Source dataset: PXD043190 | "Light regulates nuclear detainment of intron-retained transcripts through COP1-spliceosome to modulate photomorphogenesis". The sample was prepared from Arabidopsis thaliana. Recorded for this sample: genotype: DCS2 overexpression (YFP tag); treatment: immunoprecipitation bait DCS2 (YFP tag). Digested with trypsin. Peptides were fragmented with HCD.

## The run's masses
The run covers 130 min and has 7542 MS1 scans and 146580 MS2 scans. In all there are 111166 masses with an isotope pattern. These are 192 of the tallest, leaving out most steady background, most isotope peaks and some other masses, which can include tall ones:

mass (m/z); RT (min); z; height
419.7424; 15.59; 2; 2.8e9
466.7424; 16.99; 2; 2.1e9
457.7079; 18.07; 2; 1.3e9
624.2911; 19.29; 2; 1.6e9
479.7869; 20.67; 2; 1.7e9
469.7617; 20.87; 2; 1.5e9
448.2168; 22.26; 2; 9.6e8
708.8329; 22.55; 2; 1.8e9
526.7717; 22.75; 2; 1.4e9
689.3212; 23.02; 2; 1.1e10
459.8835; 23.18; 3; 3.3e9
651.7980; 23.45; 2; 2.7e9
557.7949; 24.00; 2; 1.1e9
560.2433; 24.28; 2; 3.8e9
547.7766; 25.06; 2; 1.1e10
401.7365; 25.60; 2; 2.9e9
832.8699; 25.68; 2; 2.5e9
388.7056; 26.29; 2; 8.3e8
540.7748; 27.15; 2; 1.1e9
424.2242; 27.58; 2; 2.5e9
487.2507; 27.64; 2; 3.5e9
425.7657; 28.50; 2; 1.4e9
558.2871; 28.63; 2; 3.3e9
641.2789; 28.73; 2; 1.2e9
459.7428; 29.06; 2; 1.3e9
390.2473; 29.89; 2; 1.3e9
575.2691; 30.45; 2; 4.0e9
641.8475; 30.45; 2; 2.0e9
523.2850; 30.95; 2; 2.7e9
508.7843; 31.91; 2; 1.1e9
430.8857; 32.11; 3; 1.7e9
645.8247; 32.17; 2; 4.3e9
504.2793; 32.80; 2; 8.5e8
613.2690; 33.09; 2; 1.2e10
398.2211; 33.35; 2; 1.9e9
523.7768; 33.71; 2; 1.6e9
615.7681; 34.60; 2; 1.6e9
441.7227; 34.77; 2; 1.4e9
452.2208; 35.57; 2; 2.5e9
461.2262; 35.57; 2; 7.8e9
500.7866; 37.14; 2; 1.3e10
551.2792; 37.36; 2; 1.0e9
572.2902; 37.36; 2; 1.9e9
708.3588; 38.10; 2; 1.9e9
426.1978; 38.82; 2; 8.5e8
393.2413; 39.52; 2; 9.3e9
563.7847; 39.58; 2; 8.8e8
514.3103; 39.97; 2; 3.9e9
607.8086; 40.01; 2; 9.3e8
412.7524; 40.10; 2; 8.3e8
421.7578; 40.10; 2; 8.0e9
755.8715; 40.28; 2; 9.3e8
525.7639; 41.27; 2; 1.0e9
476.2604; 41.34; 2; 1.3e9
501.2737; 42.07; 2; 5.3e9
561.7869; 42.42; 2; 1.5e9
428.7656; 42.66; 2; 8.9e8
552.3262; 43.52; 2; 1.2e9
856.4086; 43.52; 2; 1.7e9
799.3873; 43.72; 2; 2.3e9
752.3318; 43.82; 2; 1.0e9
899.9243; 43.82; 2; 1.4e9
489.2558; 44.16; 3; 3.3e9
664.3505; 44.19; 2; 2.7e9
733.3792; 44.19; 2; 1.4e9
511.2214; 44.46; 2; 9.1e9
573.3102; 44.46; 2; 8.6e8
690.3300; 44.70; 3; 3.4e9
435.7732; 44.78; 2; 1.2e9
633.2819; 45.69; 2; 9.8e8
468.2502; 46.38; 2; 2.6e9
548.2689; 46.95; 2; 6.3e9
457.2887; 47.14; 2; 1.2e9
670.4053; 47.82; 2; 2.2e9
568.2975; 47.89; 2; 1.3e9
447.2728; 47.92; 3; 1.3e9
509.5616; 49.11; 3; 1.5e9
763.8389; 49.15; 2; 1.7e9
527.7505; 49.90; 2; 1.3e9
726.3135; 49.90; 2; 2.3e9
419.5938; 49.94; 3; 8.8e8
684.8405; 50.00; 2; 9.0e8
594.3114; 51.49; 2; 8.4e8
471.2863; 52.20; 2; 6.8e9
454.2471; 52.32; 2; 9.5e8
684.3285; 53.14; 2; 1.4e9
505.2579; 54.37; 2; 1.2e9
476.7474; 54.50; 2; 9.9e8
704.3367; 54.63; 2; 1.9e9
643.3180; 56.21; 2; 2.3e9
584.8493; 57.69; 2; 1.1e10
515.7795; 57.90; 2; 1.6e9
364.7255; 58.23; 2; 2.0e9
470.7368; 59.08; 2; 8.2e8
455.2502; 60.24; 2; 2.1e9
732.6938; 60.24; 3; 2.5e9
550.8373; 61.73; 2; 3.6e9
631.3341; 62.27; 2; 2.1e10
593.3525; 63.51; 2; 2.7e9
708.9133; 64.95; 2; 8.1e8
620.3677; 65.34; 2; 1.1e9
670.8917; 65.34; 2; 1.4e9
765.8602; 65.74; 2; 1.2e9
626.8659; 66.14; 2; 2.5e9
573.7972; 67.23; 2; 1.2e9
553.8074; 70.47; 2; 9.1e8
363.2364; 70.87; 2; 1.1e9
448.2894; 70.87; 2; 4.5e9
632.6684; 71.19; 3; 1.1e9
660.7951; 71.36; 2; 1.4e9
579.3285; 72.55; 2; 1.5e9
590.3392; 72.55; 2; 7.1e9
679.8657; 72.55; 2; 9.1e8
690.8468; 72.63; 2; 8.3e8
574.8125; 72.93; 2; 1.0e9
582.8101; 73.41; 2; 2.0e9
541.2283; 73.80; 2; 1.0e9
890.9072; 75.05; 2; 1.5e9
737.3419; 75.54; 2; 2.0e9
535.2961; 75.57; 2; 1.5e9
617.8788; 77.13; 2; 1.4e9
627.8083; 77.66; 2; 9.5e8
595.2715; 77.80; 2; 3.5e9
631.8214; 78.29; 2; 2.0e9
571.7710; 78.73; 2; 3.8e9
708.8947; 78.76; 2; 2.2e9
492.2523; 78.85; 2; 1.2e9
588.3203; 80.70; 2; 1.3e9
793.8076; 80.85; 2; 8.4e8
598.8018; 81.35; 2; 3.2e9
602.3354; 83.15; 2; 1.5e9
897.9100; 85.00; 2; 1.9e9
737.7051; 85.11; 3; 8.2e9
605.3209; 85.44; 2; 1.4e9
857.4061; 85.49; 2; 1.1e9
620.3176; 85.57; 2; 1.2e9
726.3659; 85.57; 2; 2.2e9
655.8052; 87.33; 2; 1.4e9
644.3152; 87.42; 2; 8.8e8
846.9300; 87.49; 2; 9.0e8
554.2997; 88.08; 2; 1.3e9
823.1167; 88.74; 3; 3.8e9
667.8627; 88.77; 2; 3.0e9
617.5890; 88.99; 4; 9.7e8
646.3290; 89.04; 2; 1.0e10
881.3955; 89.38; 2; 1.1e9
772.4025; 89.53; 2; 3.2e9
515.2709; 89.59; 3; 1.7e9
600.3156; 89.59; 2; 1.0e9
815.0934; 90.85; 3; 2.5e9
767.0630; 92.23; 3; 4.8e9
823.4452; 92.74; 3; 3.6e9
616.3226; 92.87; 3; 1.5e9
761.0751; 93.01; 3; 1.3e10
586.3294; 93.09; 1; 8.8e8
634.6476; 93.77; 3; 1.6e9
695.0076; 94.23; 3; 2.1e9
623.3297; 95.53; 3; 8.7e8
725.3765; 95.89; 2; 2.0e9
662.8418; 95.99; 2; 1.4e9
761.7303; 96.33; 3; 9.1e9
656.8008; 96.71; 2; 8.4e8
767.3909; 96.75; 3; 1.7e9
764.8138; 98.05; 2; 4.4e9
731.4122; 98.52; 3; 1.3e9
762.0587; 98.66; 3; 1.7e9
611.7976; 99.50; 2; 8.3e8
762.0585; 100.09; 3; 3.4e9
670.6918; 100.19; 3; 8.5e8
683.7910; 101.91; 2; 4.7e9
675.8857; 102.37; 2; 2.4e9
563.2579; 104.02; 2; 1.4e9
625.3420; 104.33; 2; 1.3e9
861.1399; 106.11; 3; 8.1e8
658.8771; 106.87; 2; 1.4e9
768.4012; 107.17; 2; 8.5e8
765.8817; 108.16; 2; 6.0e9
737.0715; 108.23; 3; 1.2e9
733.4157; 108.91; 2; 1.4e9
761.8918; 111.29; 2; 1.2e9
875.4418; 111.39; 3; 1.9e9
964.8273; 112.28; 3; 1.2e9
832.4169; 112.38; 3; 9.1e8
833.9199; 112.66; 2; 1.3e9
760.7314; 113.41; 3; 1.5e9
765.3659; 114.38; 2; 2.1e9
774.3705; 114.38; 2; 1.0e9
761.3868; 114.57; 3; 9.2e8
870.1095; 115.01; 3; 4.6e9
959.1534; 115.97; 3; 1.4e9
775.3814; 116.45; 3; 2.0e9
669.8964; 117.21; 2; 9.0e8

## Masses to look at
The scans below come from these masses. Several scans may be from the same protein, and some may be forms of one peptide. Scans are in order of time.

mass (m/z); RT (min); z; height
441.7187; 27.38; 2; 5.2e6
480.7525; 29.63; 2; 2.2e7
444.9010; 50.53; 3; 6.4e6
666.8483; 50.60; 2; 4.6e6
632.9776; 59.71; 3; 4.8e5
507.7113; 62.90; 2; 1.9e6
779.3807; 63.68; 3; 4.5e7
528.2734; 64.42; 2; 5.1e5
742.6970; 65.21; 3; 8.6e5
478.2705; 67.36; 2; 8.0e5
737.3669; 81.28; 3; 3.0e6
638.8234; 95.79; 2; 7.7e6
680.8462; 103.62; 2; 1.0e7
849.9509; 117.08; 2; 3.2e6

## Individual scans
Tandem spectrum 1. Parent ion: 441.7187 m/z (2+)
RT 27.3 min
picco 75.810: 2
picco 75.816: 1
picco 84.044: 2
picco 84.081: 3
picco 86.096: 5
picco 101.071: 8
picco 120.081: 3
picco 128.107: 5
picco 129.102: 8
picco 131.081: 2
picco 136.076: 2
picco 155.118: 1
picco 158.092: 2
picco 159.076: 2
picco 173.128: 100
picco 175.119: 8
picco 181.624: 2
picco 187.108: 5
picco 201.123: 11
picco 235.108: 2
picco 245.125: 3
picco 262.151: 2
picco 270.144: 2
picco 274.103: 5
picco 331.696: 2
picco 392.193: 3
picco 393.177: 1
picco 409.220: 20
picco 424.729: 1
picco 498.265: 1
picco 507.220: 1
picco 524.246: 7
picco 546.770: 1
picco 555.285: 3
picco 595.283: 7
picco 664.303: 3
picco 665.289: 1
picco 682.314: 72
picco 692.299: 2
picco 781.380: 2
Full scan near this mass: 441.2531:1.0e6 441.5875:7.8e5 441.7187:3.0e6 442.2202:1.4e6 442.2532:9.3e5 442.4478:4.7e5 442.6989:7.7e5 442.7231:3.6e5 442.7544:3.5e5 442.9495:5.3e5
Candidate: TVSADFSR
Certainty: 99%
Competing matches: nothing close
Source protein: Replicase polyprotein 1ab protein (AXX17_At2g42460, A0A178VWG8)
Ion assignments:
120.081	immonium F
131.081	SA-CO internal
158.092	y1-NH3
159.076	SA internal
173.128	a2
175.119	y1
187.108	VS internal
201.123	b2
235.108	FS internal
245.125	y2-NH3
262.151	y2
270.144	b3-H2O
274.103	SAD internal
392.193	y3-NH3
409.220	y3
507.220	y4-NH3
524.246	y4
595.283	y5
664.303	y6-H2O
665.289	y6-NH3
682.314	y6
781.380	y7

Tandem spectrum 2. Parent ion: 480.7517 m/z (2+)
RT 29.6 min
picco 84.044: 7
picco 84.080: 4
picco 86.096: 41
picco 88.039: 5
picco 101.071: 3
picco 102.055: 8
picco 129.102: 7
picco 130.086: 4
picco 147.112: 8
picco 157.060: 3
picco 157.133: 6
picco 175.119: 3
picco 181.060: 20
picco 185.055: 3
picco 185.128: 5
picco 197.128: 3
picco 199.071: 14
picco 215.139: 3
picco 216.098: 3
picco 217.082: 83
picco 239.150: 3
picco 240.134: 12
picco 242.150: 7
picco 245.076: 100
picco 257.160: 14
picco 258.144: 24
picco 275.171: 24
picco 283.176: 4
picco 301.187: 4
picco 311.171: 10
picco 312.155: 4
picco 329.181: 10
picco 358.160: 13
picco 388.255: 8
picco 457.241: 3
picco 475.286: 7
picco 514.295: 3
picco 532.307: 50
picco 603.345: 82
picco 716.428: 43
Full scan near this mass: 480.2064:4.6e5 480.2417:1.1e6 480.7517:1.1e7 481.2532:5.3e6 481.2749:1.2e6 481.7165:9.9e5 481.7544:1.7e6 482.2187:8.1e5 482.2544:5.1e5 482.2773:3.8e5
Candidate: DELAGSIQK
Certainty: 99%
Competing matches: nothing close
Source protein: Malate dehydrogenase 2, peroxisomal (PMDH2, Q9ZP05)
Ion assignments:
84.044	immonium E-H2O
84.080	immonium K-NH3
86.096	immonium L/I
88.039	a1
101.071	immonium Q
102.055	immonium E
129.102	y1-H2O
130.086	y1-NH3
147.112	y1
157.133	LA-CO internal
185.128	LA internal
216.098	AGS internal
217.082	a2
242.150	IQ internal
245.076	b2
257.160	y2-H2O
258.144	y2-NH3
275.171	y2
311.171	SIQ-H2O internal
329.181	SIQ internal
358.160	b3
388.255	y3
475.286	y4
514.295	y5-H2O
532.307	y5
603.345	y6
716.428	y7

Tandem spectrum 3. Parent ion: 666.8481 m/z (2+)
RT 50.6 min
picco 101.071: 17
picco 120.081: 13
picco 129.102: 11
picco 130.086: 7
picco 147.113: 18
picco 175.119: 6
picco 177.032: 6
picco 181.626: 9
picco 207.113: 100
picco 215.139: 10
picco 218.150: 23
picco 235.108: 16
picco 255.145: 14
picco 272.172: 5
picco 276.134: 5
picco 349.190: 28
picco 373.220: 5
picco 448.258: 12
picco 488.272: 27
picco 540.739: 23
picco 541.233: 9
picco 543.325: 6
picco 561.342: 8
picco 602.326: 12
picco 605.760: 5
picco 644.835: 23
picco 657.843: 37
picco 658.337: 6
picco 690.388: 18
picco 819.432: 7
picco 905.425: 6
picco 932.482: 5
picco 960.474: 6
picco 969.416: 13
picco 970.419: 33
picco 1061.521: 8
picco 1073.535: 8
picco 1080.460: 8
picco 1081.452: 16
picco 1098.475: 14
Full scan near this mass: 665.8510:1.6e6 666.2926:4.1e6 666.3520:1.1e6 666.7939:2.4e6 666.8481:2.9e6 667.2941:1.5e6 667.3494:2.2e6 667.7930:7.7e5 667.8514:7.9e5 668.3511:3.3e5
Candidate: EIDREFGITPR
Certainty: 99%
Competing matches: nothing close
Source protein: Replicase polyprotein 1ab protein (AXX17_At2g42460, A0A178VWG8)
Ion assignments:
120.081	immonium F
175.119	y1
215.139	a2
255.145	y2-NH3
272.172	y2
373.220	y3
488.272	y8^2+
543.325	y5
602.326	y10^2+
657.843	p-H2O^2+
658.337	p-NH3^2+
690.388	y6
819.432	y7
932.482	a8
960.474	b8
1061.521	b9
1073.535	y9-NH3

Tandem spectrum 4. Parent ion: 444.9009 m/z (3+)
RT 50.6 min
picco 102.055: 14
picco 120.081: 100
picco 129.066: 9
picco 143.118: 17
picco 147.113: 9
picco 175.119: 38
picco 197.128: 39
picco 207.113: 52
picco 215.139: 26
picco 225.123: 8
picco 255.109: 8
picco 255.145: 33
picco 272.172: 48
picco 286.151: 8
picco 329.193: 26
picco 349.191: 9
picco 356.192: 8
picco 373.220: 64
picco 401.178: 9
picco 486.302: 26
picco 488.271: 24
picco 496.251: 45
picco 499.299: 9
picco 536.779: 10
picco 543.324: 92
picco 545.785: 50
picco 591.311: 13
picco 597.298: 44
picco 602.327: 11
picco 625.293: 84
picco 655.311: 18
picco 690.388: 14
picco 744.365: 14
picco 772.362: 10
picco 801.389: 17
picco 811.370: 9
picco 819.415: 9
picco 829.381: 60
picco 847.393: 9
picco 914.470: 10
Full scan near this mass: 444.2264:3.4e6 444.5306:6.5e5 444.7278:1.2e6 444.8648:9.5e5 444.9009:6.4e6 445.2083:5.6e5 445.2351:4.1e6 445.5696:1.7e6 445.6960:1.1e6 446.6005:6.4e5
Same neutral mass as scan 3, at another charge and at about the same time. Shared peaks include that scan's y1, y2, y3, y5, y6, y8^2+ and y10^2+.
Candidate: EIDREFGITPR
Certainty: 99%
Competing matches: nothing close
Source protein: Replicase polyprotein 1ab protein (AXX17_At2g42460, A0A178VWG8)
Ion assignments:
102.055	a1
120.081	immonium F
175.119	y1
215.139	a2
225.123	b2-H2O
255.145	y2-NH3
272.172	y2
286.151	RE internal
356.192	y3-NH3
373.220	y3
401.178	DRE internal
486.302	y4
488.271	y8^2+
496.251	b4-H2O
536.779	y9-H2O^2+
543.324	y5
545.785	y9^2+
602.327	y10^2+
625.293	b5-H2O
690.388	y6
772.362	b6-H2O
829.381	b7-H2O
847.393	b7

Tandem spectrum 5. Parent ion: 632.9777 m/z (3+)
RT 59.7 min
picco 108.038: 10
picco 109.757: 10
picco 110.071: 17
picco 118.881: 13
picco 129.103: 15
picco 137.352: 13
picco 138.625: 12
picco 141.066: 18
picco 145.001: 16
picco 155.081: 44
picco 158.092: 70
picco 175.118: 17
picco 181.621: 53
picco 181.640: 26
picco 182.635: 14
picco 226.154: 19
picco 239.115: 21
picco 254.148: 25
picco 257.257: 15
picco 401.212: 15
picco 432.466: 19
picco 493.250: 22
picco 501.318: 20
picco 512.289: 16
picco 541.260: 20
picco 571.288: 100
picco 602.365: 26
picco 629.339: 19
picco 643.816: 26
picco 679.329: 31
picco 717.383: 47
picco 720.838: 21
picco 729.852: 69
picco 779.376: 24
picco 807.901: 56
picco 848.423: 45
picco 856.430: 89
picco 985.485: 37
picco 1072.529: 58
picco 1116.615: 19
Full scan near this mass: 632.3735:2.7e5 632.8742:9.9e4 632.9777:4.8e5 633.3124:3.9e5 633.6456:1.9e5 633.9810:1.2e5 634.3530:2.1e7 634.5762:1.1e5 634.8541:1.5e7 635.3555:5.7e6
Candidate: NAPGVTADVSHMDTGAVVR
Certainty: 99%
Competing matches: nothing close
Source protein: Malate dehydrogenase 2, peroxisomal (PMDH2, Q9ZP05)
Ion assignments:
110.071	immonium H
155.081	PG internal
158.092	a2
175.118	y1
254.148	PGV internal
493.250	y9^2+
501.318	y5
541.260	PGVTAD internal
571.288	y17^3+
602.365	y6
643.816	y12^2+
679.329	y13^2+
717.383	y7
720.838	y14-H2O^2+
729.852	y14^2+
779.376	y15^2+
807.901	y16^2+
848.423	y8
856.430	y17^2+
985.485	y9
1072.529	y10

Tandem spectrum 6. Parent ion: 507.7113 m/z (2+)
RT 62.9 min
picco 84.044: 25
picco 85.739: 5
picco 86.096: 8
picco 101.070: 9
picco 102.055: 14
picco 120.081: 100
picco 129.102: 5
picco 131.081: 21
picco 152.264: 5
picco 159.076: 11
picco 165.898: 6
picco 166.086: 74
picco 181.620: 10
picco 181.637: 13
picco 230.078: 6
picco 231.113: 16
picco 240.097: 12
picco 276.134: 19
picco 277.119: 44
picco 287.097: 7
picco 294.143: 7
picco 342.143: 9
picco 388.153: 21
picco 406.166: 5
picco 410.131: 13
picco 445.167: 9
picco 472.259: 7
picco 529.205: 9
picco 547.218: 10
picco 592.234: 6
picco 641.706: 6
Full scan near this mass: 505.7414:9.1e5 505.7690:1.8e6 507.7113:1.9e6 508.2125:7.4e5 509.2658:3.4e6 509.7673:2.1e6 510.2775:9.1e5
Candidate: SANDGFEQF
Certainty: 99%
Competing matches: nothing close
Source protein: Replicase polyprotein 1ab protein (AXX17_At2g42460, A0A178VWG8)
Ion assignments:
84.044	immonium E-H2O
101.070	immonium Q
102.055	immonium E
120.081	immonium F
131.081	a2
159.076	b2
166.086	y1
230.078	ND internal
276.134	y2-H2O
277.119	y2-NH3
287.097	NDG internal
294.143	y2
445.167	b5
592.234	b6

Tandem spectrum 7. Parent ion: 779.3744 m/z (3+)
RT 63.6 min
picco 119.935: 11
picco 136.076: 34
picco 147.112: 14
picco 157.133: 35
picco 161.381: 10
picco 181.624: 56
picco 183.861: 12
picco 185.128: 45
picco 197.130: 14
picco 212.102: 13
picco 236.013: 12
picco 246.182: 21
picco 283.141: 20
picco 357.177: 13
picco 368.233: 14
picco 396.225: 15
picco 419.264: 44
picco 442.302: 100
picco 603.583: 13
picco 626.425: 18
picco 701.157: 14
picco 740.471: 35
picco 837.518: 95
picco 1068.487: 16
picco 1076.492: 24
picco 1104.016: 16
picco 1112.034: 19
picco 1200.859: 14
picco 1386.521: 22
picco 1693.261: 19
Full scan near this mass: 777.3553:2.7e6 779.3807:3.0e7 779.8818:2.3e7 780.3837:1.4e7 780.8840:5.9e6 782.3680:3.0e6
Candidate: IAGDTGDHPDENYNPNALPVVK
Certainty: 90%
Competing matches: nothing close
Source protein: Rhamnogalacturonase A/B/Epimerase-like pectate lyase domain-containing protein (AN1_LOCUS19115, A0A654FS51)
Ion assignments:
136.076	immonium Y
147.112	y1
157.133	a2
185.128	b2
197.130	PV internal
212.102	NP internal
246.182	y2
283.141	PNA internal
357.177	b4
396.225	PNAL internal
419.264	y8^2+
442.302	y4
626.425	y6
740.471	y7
837.518	y8
1076.492	y20^2+
1112.034	y21^2+

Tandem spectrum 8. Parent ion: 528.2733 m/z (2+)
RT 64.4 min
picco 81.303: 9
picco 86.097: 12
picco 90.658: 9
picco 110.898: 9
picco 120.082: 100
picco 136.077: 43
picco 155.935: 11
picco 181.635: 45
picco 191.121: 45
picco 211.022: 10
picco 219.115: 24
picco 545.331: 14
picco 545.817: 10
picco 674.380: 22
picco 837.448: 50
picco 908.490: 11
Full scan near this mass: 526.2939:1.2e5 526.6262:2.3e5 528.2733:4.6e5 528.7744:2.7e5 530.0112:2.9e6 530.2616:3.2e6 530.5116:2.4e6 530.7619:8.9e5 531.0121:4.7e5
Candidate: FAYEADVLK
Certainty: 99%
Competing matches: nothing close
Source protein: hypothetical protein (AT9943_LOCUS1658, A0A7G2DWH1)
Ion assignments:
86.097	immonium L/I
120.082	immonium F
136.077	immonium Y
191.121	a2
219.115	b2
545.331	y5
674.380	y6
837.448	y7
908.490	y8

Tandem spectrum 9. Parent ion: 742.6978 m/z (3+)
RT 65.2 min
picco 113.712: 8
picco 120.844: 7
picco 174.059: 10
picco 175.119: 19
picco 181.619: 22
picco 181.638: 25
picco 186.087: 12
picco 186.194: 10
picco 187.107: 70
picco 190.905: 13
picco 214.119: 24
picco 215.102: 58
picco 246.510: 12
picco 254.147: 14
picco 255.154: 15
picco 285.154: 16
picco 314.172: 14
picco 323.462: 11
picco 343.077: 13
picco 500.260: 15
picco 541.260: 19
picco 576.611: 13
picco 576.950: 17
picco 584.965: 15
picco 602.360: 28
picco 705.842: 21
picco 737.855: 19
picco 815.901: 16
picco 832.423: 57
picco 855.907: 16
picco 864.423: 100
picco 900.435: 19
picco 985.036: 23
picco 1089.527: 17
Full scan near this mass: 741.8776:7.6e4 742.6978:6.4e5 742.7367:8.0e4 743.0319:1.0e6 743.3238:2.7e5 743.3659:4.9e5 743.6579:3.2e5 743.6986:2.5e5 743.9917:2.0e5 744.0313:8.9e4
Candidate: DVVNAPGVTADVSHM[Oxidation]DTGAVVR
Certainty: 90%
Competing matches: nothing close
Source protein: Malate dehydrogenase 2, peroxisomal (PMDH2, Q9ZP05)
Ion assignments:
175.119	y1
186.087	NA internal
187.107	a2
214.119	VN internal
215.102	b2
254.147	PGV internal
285.154	VNA internal
314.172	b3
541.260	PGVTAD internal
602.360	y6
737.855	y14^2+
815.901	y16^2+
855.907	y17-NH3^2+
864.423	y8

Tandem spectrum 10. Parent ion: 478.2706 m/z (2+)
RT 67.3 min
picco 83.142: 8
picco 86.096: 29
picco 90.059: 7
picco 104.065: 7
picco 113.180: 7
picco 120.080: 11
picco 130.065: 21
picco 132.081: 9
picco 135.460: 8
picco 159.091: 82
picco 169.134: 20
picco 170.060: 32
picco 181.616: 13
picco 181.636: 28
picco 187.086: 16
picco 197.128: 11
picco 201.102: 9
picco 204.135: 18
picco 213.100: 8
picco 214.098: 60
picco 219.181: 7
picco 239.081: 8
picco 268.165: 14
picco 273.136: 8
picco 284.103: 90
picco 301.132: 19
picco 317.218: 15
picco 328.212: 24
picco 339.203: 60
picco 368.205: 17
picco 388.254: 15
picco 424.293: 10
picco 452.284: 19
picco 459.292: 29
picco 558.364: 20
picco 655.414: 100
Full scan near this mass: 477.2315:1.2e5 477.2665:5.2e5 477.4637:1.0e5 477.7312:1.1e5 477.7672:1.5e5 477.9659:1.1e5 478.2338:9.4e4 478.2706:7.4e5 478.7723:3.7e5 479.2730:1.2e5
Candidate: WNPVAAIGK
Certainty: 99%
Competing matches: nothing close
Source protein: Rubisco accumulation factor 1.2, chloroplastic (RAF1.2, Q9SR19)
Ion assignments:
86.096	immonium L/I
159.091	immonium W
169.134	PV-CO internal
197.128	PV internal
204.135	y2
268.165	PVA internal
273.136	a2
284.103	b2-NH3
301.132	b2
317.218	y3
328.212	y7^2+
339.203	PVAA internal
388.254	y4
452.284	PVAAI internal
459.292	y5
558.364	y6
655.414	y7

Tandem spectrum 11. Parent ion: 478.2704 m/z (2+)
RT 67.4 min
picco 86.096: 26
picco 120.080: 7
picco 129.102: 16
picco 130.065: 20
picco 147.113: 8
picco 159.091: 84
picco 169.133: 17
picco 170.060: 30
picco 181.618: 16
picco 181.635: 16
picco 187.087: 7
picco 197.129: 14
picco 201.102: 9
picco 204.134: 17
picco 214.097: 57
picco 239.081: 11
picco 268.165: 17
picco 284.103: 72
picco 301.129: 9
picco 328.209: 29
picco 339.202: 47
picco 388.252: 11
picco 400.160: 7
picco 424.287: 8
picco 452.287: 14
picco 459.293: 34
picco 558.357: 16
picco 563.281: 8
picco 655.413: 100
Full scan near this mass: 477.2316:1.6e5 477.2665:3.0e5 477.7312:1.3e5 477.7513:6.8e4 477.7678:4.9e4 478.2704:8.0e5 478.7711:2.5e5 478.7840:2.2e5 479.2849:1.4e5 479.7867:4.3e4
The same precursor as scan 10 and at about the same time. The peaks in common include that scan's b2, y2, y4, y5, y6, y7 and y7^2+.
Candidate: WNPVAAIGK
Certainty: 99%
Competing matches: nothing close
Source protein: Rubisco accumulation factor 1.2, chloroplastic (RAF1.2, Q9SR19)
Ion assignments:
86.096	immonium L/I
129.102	y1-H2O
147.113	y1
159.091	immonium W
169.133	PV-CO internal
197.129	PV internal
204.134	y2
268.165	PVA internal
284.103	b2-NH3
301.129	b2
328.209	y7^2+
339.202	PVAA internal
388.252	y4
452.287	PVAAI internal
459.293	y5
558.357	y6
655.413	y7

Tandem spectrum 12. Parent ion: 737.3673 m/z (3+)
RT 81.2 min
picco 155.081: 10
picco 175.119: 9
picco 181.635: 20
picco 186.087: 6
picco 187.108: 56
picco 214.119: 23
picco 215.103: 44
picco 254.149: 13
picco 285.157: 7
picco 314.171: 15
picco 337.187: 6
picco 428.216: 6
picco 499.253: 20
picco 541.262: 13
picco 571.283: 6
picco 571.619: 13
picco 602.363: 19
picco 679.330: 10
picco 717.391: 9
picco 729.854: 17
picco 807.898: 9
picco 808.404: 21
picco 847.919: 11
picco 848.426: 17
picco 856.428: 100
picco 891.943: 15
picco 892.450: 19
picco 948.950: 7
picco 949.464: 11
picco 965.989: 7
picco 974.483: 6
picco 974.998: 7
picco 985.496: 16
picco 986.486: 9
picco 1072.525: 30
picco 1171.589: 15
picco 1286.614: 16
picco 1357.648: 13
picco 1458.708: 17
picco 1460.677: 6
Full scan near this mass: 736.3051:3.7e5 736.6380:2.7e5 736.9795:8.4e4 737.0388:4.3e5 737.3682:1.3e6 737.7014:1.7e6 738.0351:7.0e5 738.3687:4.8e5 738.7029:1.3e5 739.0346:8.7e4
Against scan 9, the neutral mass is about 15.99 Da lighter. Recurring here: that scan's b2, b3, y1 and y6. Shifted by that mass, divided by the ion's charge: scan 9's y8 to 848.426, y14^2+ to 729.854, y16^2+ to 807.898.
Candidate: DVVNAPGVTADVSHMDTGAVVR
Certainty: 99%
Competing matches: nothing close
Source protein: Malate dehydrogenase 2, peroxisomal (PMDH2, Q9ZP05)
Ion assignments:
155.081	PG internal
175.119	y1
186.087	NA internal
187.108	a2
214.119	VN internal
215.103	b2
254.149	PGV internal
285.157	VNA internal
314.171	b3
428.216	b4
499.253	b5
541.262	PGVTAD internal
602.363	y6
679.330	y13^2+
717.391	y7
729.854	y14^2+
807.898	y16^2+
847.919	y17-NH3^2+
848.426	y8
856.428	y17^2+
891.943	y18^2+
892.450	y18^2+ iso1
985.496	y9
1072.525	y10
1171.589	y11
1286.614	y12
1357.648	y13
1458.708	y14

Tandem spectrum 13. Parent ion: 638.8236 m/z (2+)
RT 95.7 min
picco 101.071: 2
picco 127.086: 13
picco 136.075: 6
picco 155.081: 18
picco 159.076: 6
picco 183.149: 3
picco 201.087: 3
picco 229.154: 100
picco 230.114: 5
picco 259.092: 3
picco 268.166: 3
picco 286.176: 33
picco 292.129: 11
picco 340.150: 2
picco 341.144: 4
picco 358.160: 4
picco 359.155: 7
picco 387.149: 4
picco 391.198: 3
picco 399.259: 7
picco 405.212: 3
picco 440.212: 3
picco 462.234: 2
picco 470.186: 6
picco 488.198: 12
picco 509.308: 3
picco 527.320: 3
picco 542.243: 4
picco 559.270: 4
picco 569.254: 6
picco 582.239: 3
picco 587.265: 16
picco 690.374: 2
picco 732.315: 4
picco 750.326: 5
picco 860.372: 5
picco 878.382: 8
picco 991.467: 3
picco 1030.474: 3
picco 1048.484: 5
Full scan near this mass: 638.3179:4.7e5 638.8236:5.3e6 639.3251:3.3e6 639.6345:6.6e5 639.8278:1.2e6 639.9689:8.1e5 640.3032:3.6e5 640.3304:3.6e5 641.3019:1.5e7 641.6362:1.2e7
Candidate: TGAEEVYQLGPL
Certainty: 99%
Competing matches: nothing close
Source protein: Malate dehydrogenase 2, peroxisomal (PMDH2, Q9ZP05)
Ion assignments:
101.071	immonium Q
127.086	GP-CO internal
136.075	immonium Y
155.081	GP internal
159.076	b2
201.087	AE internal
229.154	y2
230.114	b3
259.092	EE internal
268.166	y3-H2O
286.176	y3
292.129	YQ internal
340.150	EEV-H2O internal
341.144	b4-H2O
358.160	EEV internal
359.155	b4
387.149	GAEE internal
391.198	VYQ internal
399.259	y4
405.212	YQL internal
462.234	YQLG internal
470.186	b5-H2O
488.198	b5
527.320	y5
559.270	a6
569.254	b6-H2O
587.265	b6
690.374	y6
732.315	b7-H2O
750.326	b7
860.372	b8-H2O
878.382	b8
991.467	b9
1030.474	b10-H2O
1048.484	b10

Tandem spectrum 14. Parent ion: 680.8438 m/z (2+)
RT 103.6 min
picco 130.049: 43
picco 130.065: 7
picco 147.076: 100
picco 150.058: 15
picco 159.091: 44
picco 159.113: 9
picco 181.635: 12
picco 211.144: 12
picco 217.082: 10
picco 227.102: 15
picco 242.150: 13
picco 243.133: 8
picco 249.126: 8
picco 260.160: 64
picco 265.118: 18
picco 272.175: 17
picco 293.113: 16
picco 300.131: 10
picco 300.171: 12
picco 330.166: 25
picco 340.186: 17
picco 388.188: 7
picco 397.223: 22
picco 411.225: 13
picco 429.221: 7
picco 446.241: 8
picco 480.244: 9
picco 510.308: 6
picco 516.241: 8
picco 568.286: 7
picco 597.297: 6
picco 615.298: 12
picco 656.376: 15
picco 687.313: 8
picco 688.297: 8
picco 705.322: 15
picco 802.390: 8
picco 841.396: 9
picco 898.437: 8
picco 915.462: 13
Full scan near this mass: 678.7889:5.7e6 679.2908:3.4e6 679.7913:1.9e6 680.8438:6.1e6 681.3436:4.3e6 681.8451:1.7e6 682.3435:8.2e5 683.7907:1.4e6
Candidate: EYLQGNPLWLQ
Certainty: 98%
Competing matches: nothing close
Source protein: Small ribosomal subunit protein uS9c (RPS9, Q9XJ27)
Ion assignments:
130.049	y1-NH3
147.076	y1
159.091	immonium W
211.144	PL internal
242.150	y2-H2O
243.133	y2-NH3
260.160	y2
265.118	a2
272.175	LW-CO internal
293.113	b2
300.131	QGN internal
300.171	LW internal
388.188	b3-H2O
397.223	PLW internal
446.241	y3
510.308	PLWL internal
516.241	b4-H2O
656.376	y5
687.313	b6-H2O
688.297	b6-NH3
705.322	b6
898.437	b8-NH3
915.462	b8

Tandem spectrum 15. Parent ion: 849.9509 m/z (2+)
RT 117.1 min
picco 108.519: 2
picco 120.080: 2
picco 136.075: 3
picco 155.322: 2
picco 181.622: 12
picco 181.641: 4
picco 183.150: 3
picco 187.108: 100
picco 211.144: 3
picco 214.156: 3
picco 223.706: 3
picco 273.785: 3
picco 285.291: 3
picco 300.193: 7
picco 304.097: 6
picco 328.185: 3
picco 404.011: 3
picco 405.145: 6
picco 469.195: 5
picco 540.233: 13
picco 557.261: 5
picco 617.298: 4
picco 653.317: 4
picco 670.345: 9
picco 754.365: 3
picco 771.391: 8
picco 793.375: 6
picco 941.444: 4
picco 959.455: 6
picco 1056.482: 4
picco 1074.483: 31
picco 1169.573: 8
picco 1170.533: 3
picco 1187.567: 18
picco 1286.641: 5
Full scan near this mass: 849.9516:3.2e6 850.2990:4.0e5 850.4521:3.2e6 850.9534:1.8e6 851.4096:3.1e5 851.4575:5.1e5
Candidate: QLEDALTGMDLVIIPA
Certainty: 99%
Competing matches: nothing close
Source protein: Malate dehydrogenase 2, peroxisomal (PMDH2, Q9ZP05)
Ion assignments:
183.150	IP-CO internal
187.108	y2
211.144	IP internal
214.156	a2
300.193	y3
304.097	GMD internal
405.145	TGMD internal
469.195	b4-NH3
540.233	b5-NH3
557.261	b5
653.317	b6-NH3
670.345	b6
754.365	b7-NH3
771.391	b7
941.444	b9-H2O
959.455	b9
1056.482	b10-H2O
1074.483	b10
1170.533	b11-NH3
1187.567	b11
1286.641	b12

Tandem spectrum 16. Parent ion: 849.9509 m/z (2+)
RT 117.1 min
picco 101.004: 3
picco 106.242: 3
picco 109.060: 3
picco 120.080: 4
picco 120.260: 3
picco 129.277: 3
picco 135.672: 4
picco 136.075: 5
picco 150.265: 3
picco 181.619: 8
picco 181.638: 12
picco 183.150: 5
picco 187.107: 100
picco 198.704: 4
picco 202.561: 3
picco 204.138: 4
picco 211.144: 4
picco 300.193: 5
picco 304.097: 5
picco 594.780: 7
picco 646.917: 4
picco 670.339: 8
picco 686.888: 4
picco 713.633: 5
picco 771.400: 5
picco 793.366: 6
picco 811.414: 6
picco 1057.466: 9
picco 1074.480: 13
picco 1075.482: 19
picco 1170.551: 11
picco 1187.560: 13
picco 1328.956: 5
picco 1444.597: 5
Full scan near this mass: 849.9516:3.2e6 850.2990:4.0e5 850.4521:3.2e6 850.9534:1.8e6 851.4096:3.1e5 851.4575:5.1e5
The same precursor as scan 15 and at about the same time. Shared peaks include that scan's b6, b7, b10, b11, y2 and y3.
Candidate: QLEDALTGMDLVIIPA
Certainty: 90%
Competing matches: nothing close
Source protein: Malate dehydrogenase 2, peroxisomal (PMDH2, Q9ZP05)
Ion assignments:
183.150	IP-CO internal
187.107	y2
211.144	IP internal
300.193	y3
304.097	GMD internal
670.339	b6
771.400	b7
1057.466	b10-NH3
1074.480	b10
1170.551	b11-NH3
1187.560	b11

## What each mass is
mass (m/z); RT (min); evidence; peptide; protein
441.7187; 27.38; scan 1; TVSADFSR; Replicase polyprotein 1ab protein (A0A178VWG8)
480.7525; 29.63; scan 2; DELAGSIQK; PMDH2
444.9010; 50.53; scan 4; EIDREFGITPR; Replicase polyprotein 1ab protein (A0A178VWG8)
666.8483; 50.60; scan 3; EIDREFGITPR; Replicase polyprotein 1ab protein (A0A178VWG8)
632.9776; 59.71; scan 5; NAPGVTADVSHMDTGAVVR; PMDH2
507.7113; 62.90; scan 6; SANDGFEQF; Replicase polyprotein 1ab protein (A0A178VWG8)
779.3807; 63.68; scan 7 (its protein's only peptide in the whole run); IAGDTGDHPDENYNPNALPVVK; Rhamnogalacturonase A/B/Epimerase-like pectate lyase domain-containing protein (A0A654FS51) (rests on one peptide)
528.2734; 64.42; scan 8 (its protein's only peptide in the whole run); FAYEADVLK; hypothetical protein (A0A7G2DWH1) (rests on one peptide)
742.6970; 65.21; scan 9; DVVNAPGVTADVSHM[Oxidation]DTGAVVR; PMDH2
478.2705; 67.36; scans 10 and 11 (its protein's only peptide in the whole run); WNPVAAIGK; RAF1.2 (rests on one peptide)
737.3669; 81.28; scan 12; DVVNAPGVTADVSHMDTGAVVR; PMDH2
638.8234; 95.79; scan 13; TGAEEVYQLGPL; PMDH2
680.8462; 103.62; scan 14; EYLQGNPLWLQ; RPS9
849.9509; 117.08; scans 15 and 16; QLEDALTGMDLVIIPA; PMDH2

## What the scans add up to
- Scans 1, 3, 4 and 6: 3 peptides of Replicase polyprotein 1ab protein (AXX17_At2g42460, A0A178VWG8). These scans cover residues 54-62, 96-106 and 109-116 of its 250 residues.
- Scans 2, 5, 9, 12, 13, 15 and 16: 5 peptides of Malate dehydrogenase 2, peroxisomal (PMDH2, Q9ZP05). These scans cover residues 75-96, 103-118, 315-326 and 339-347 of its 354 residues.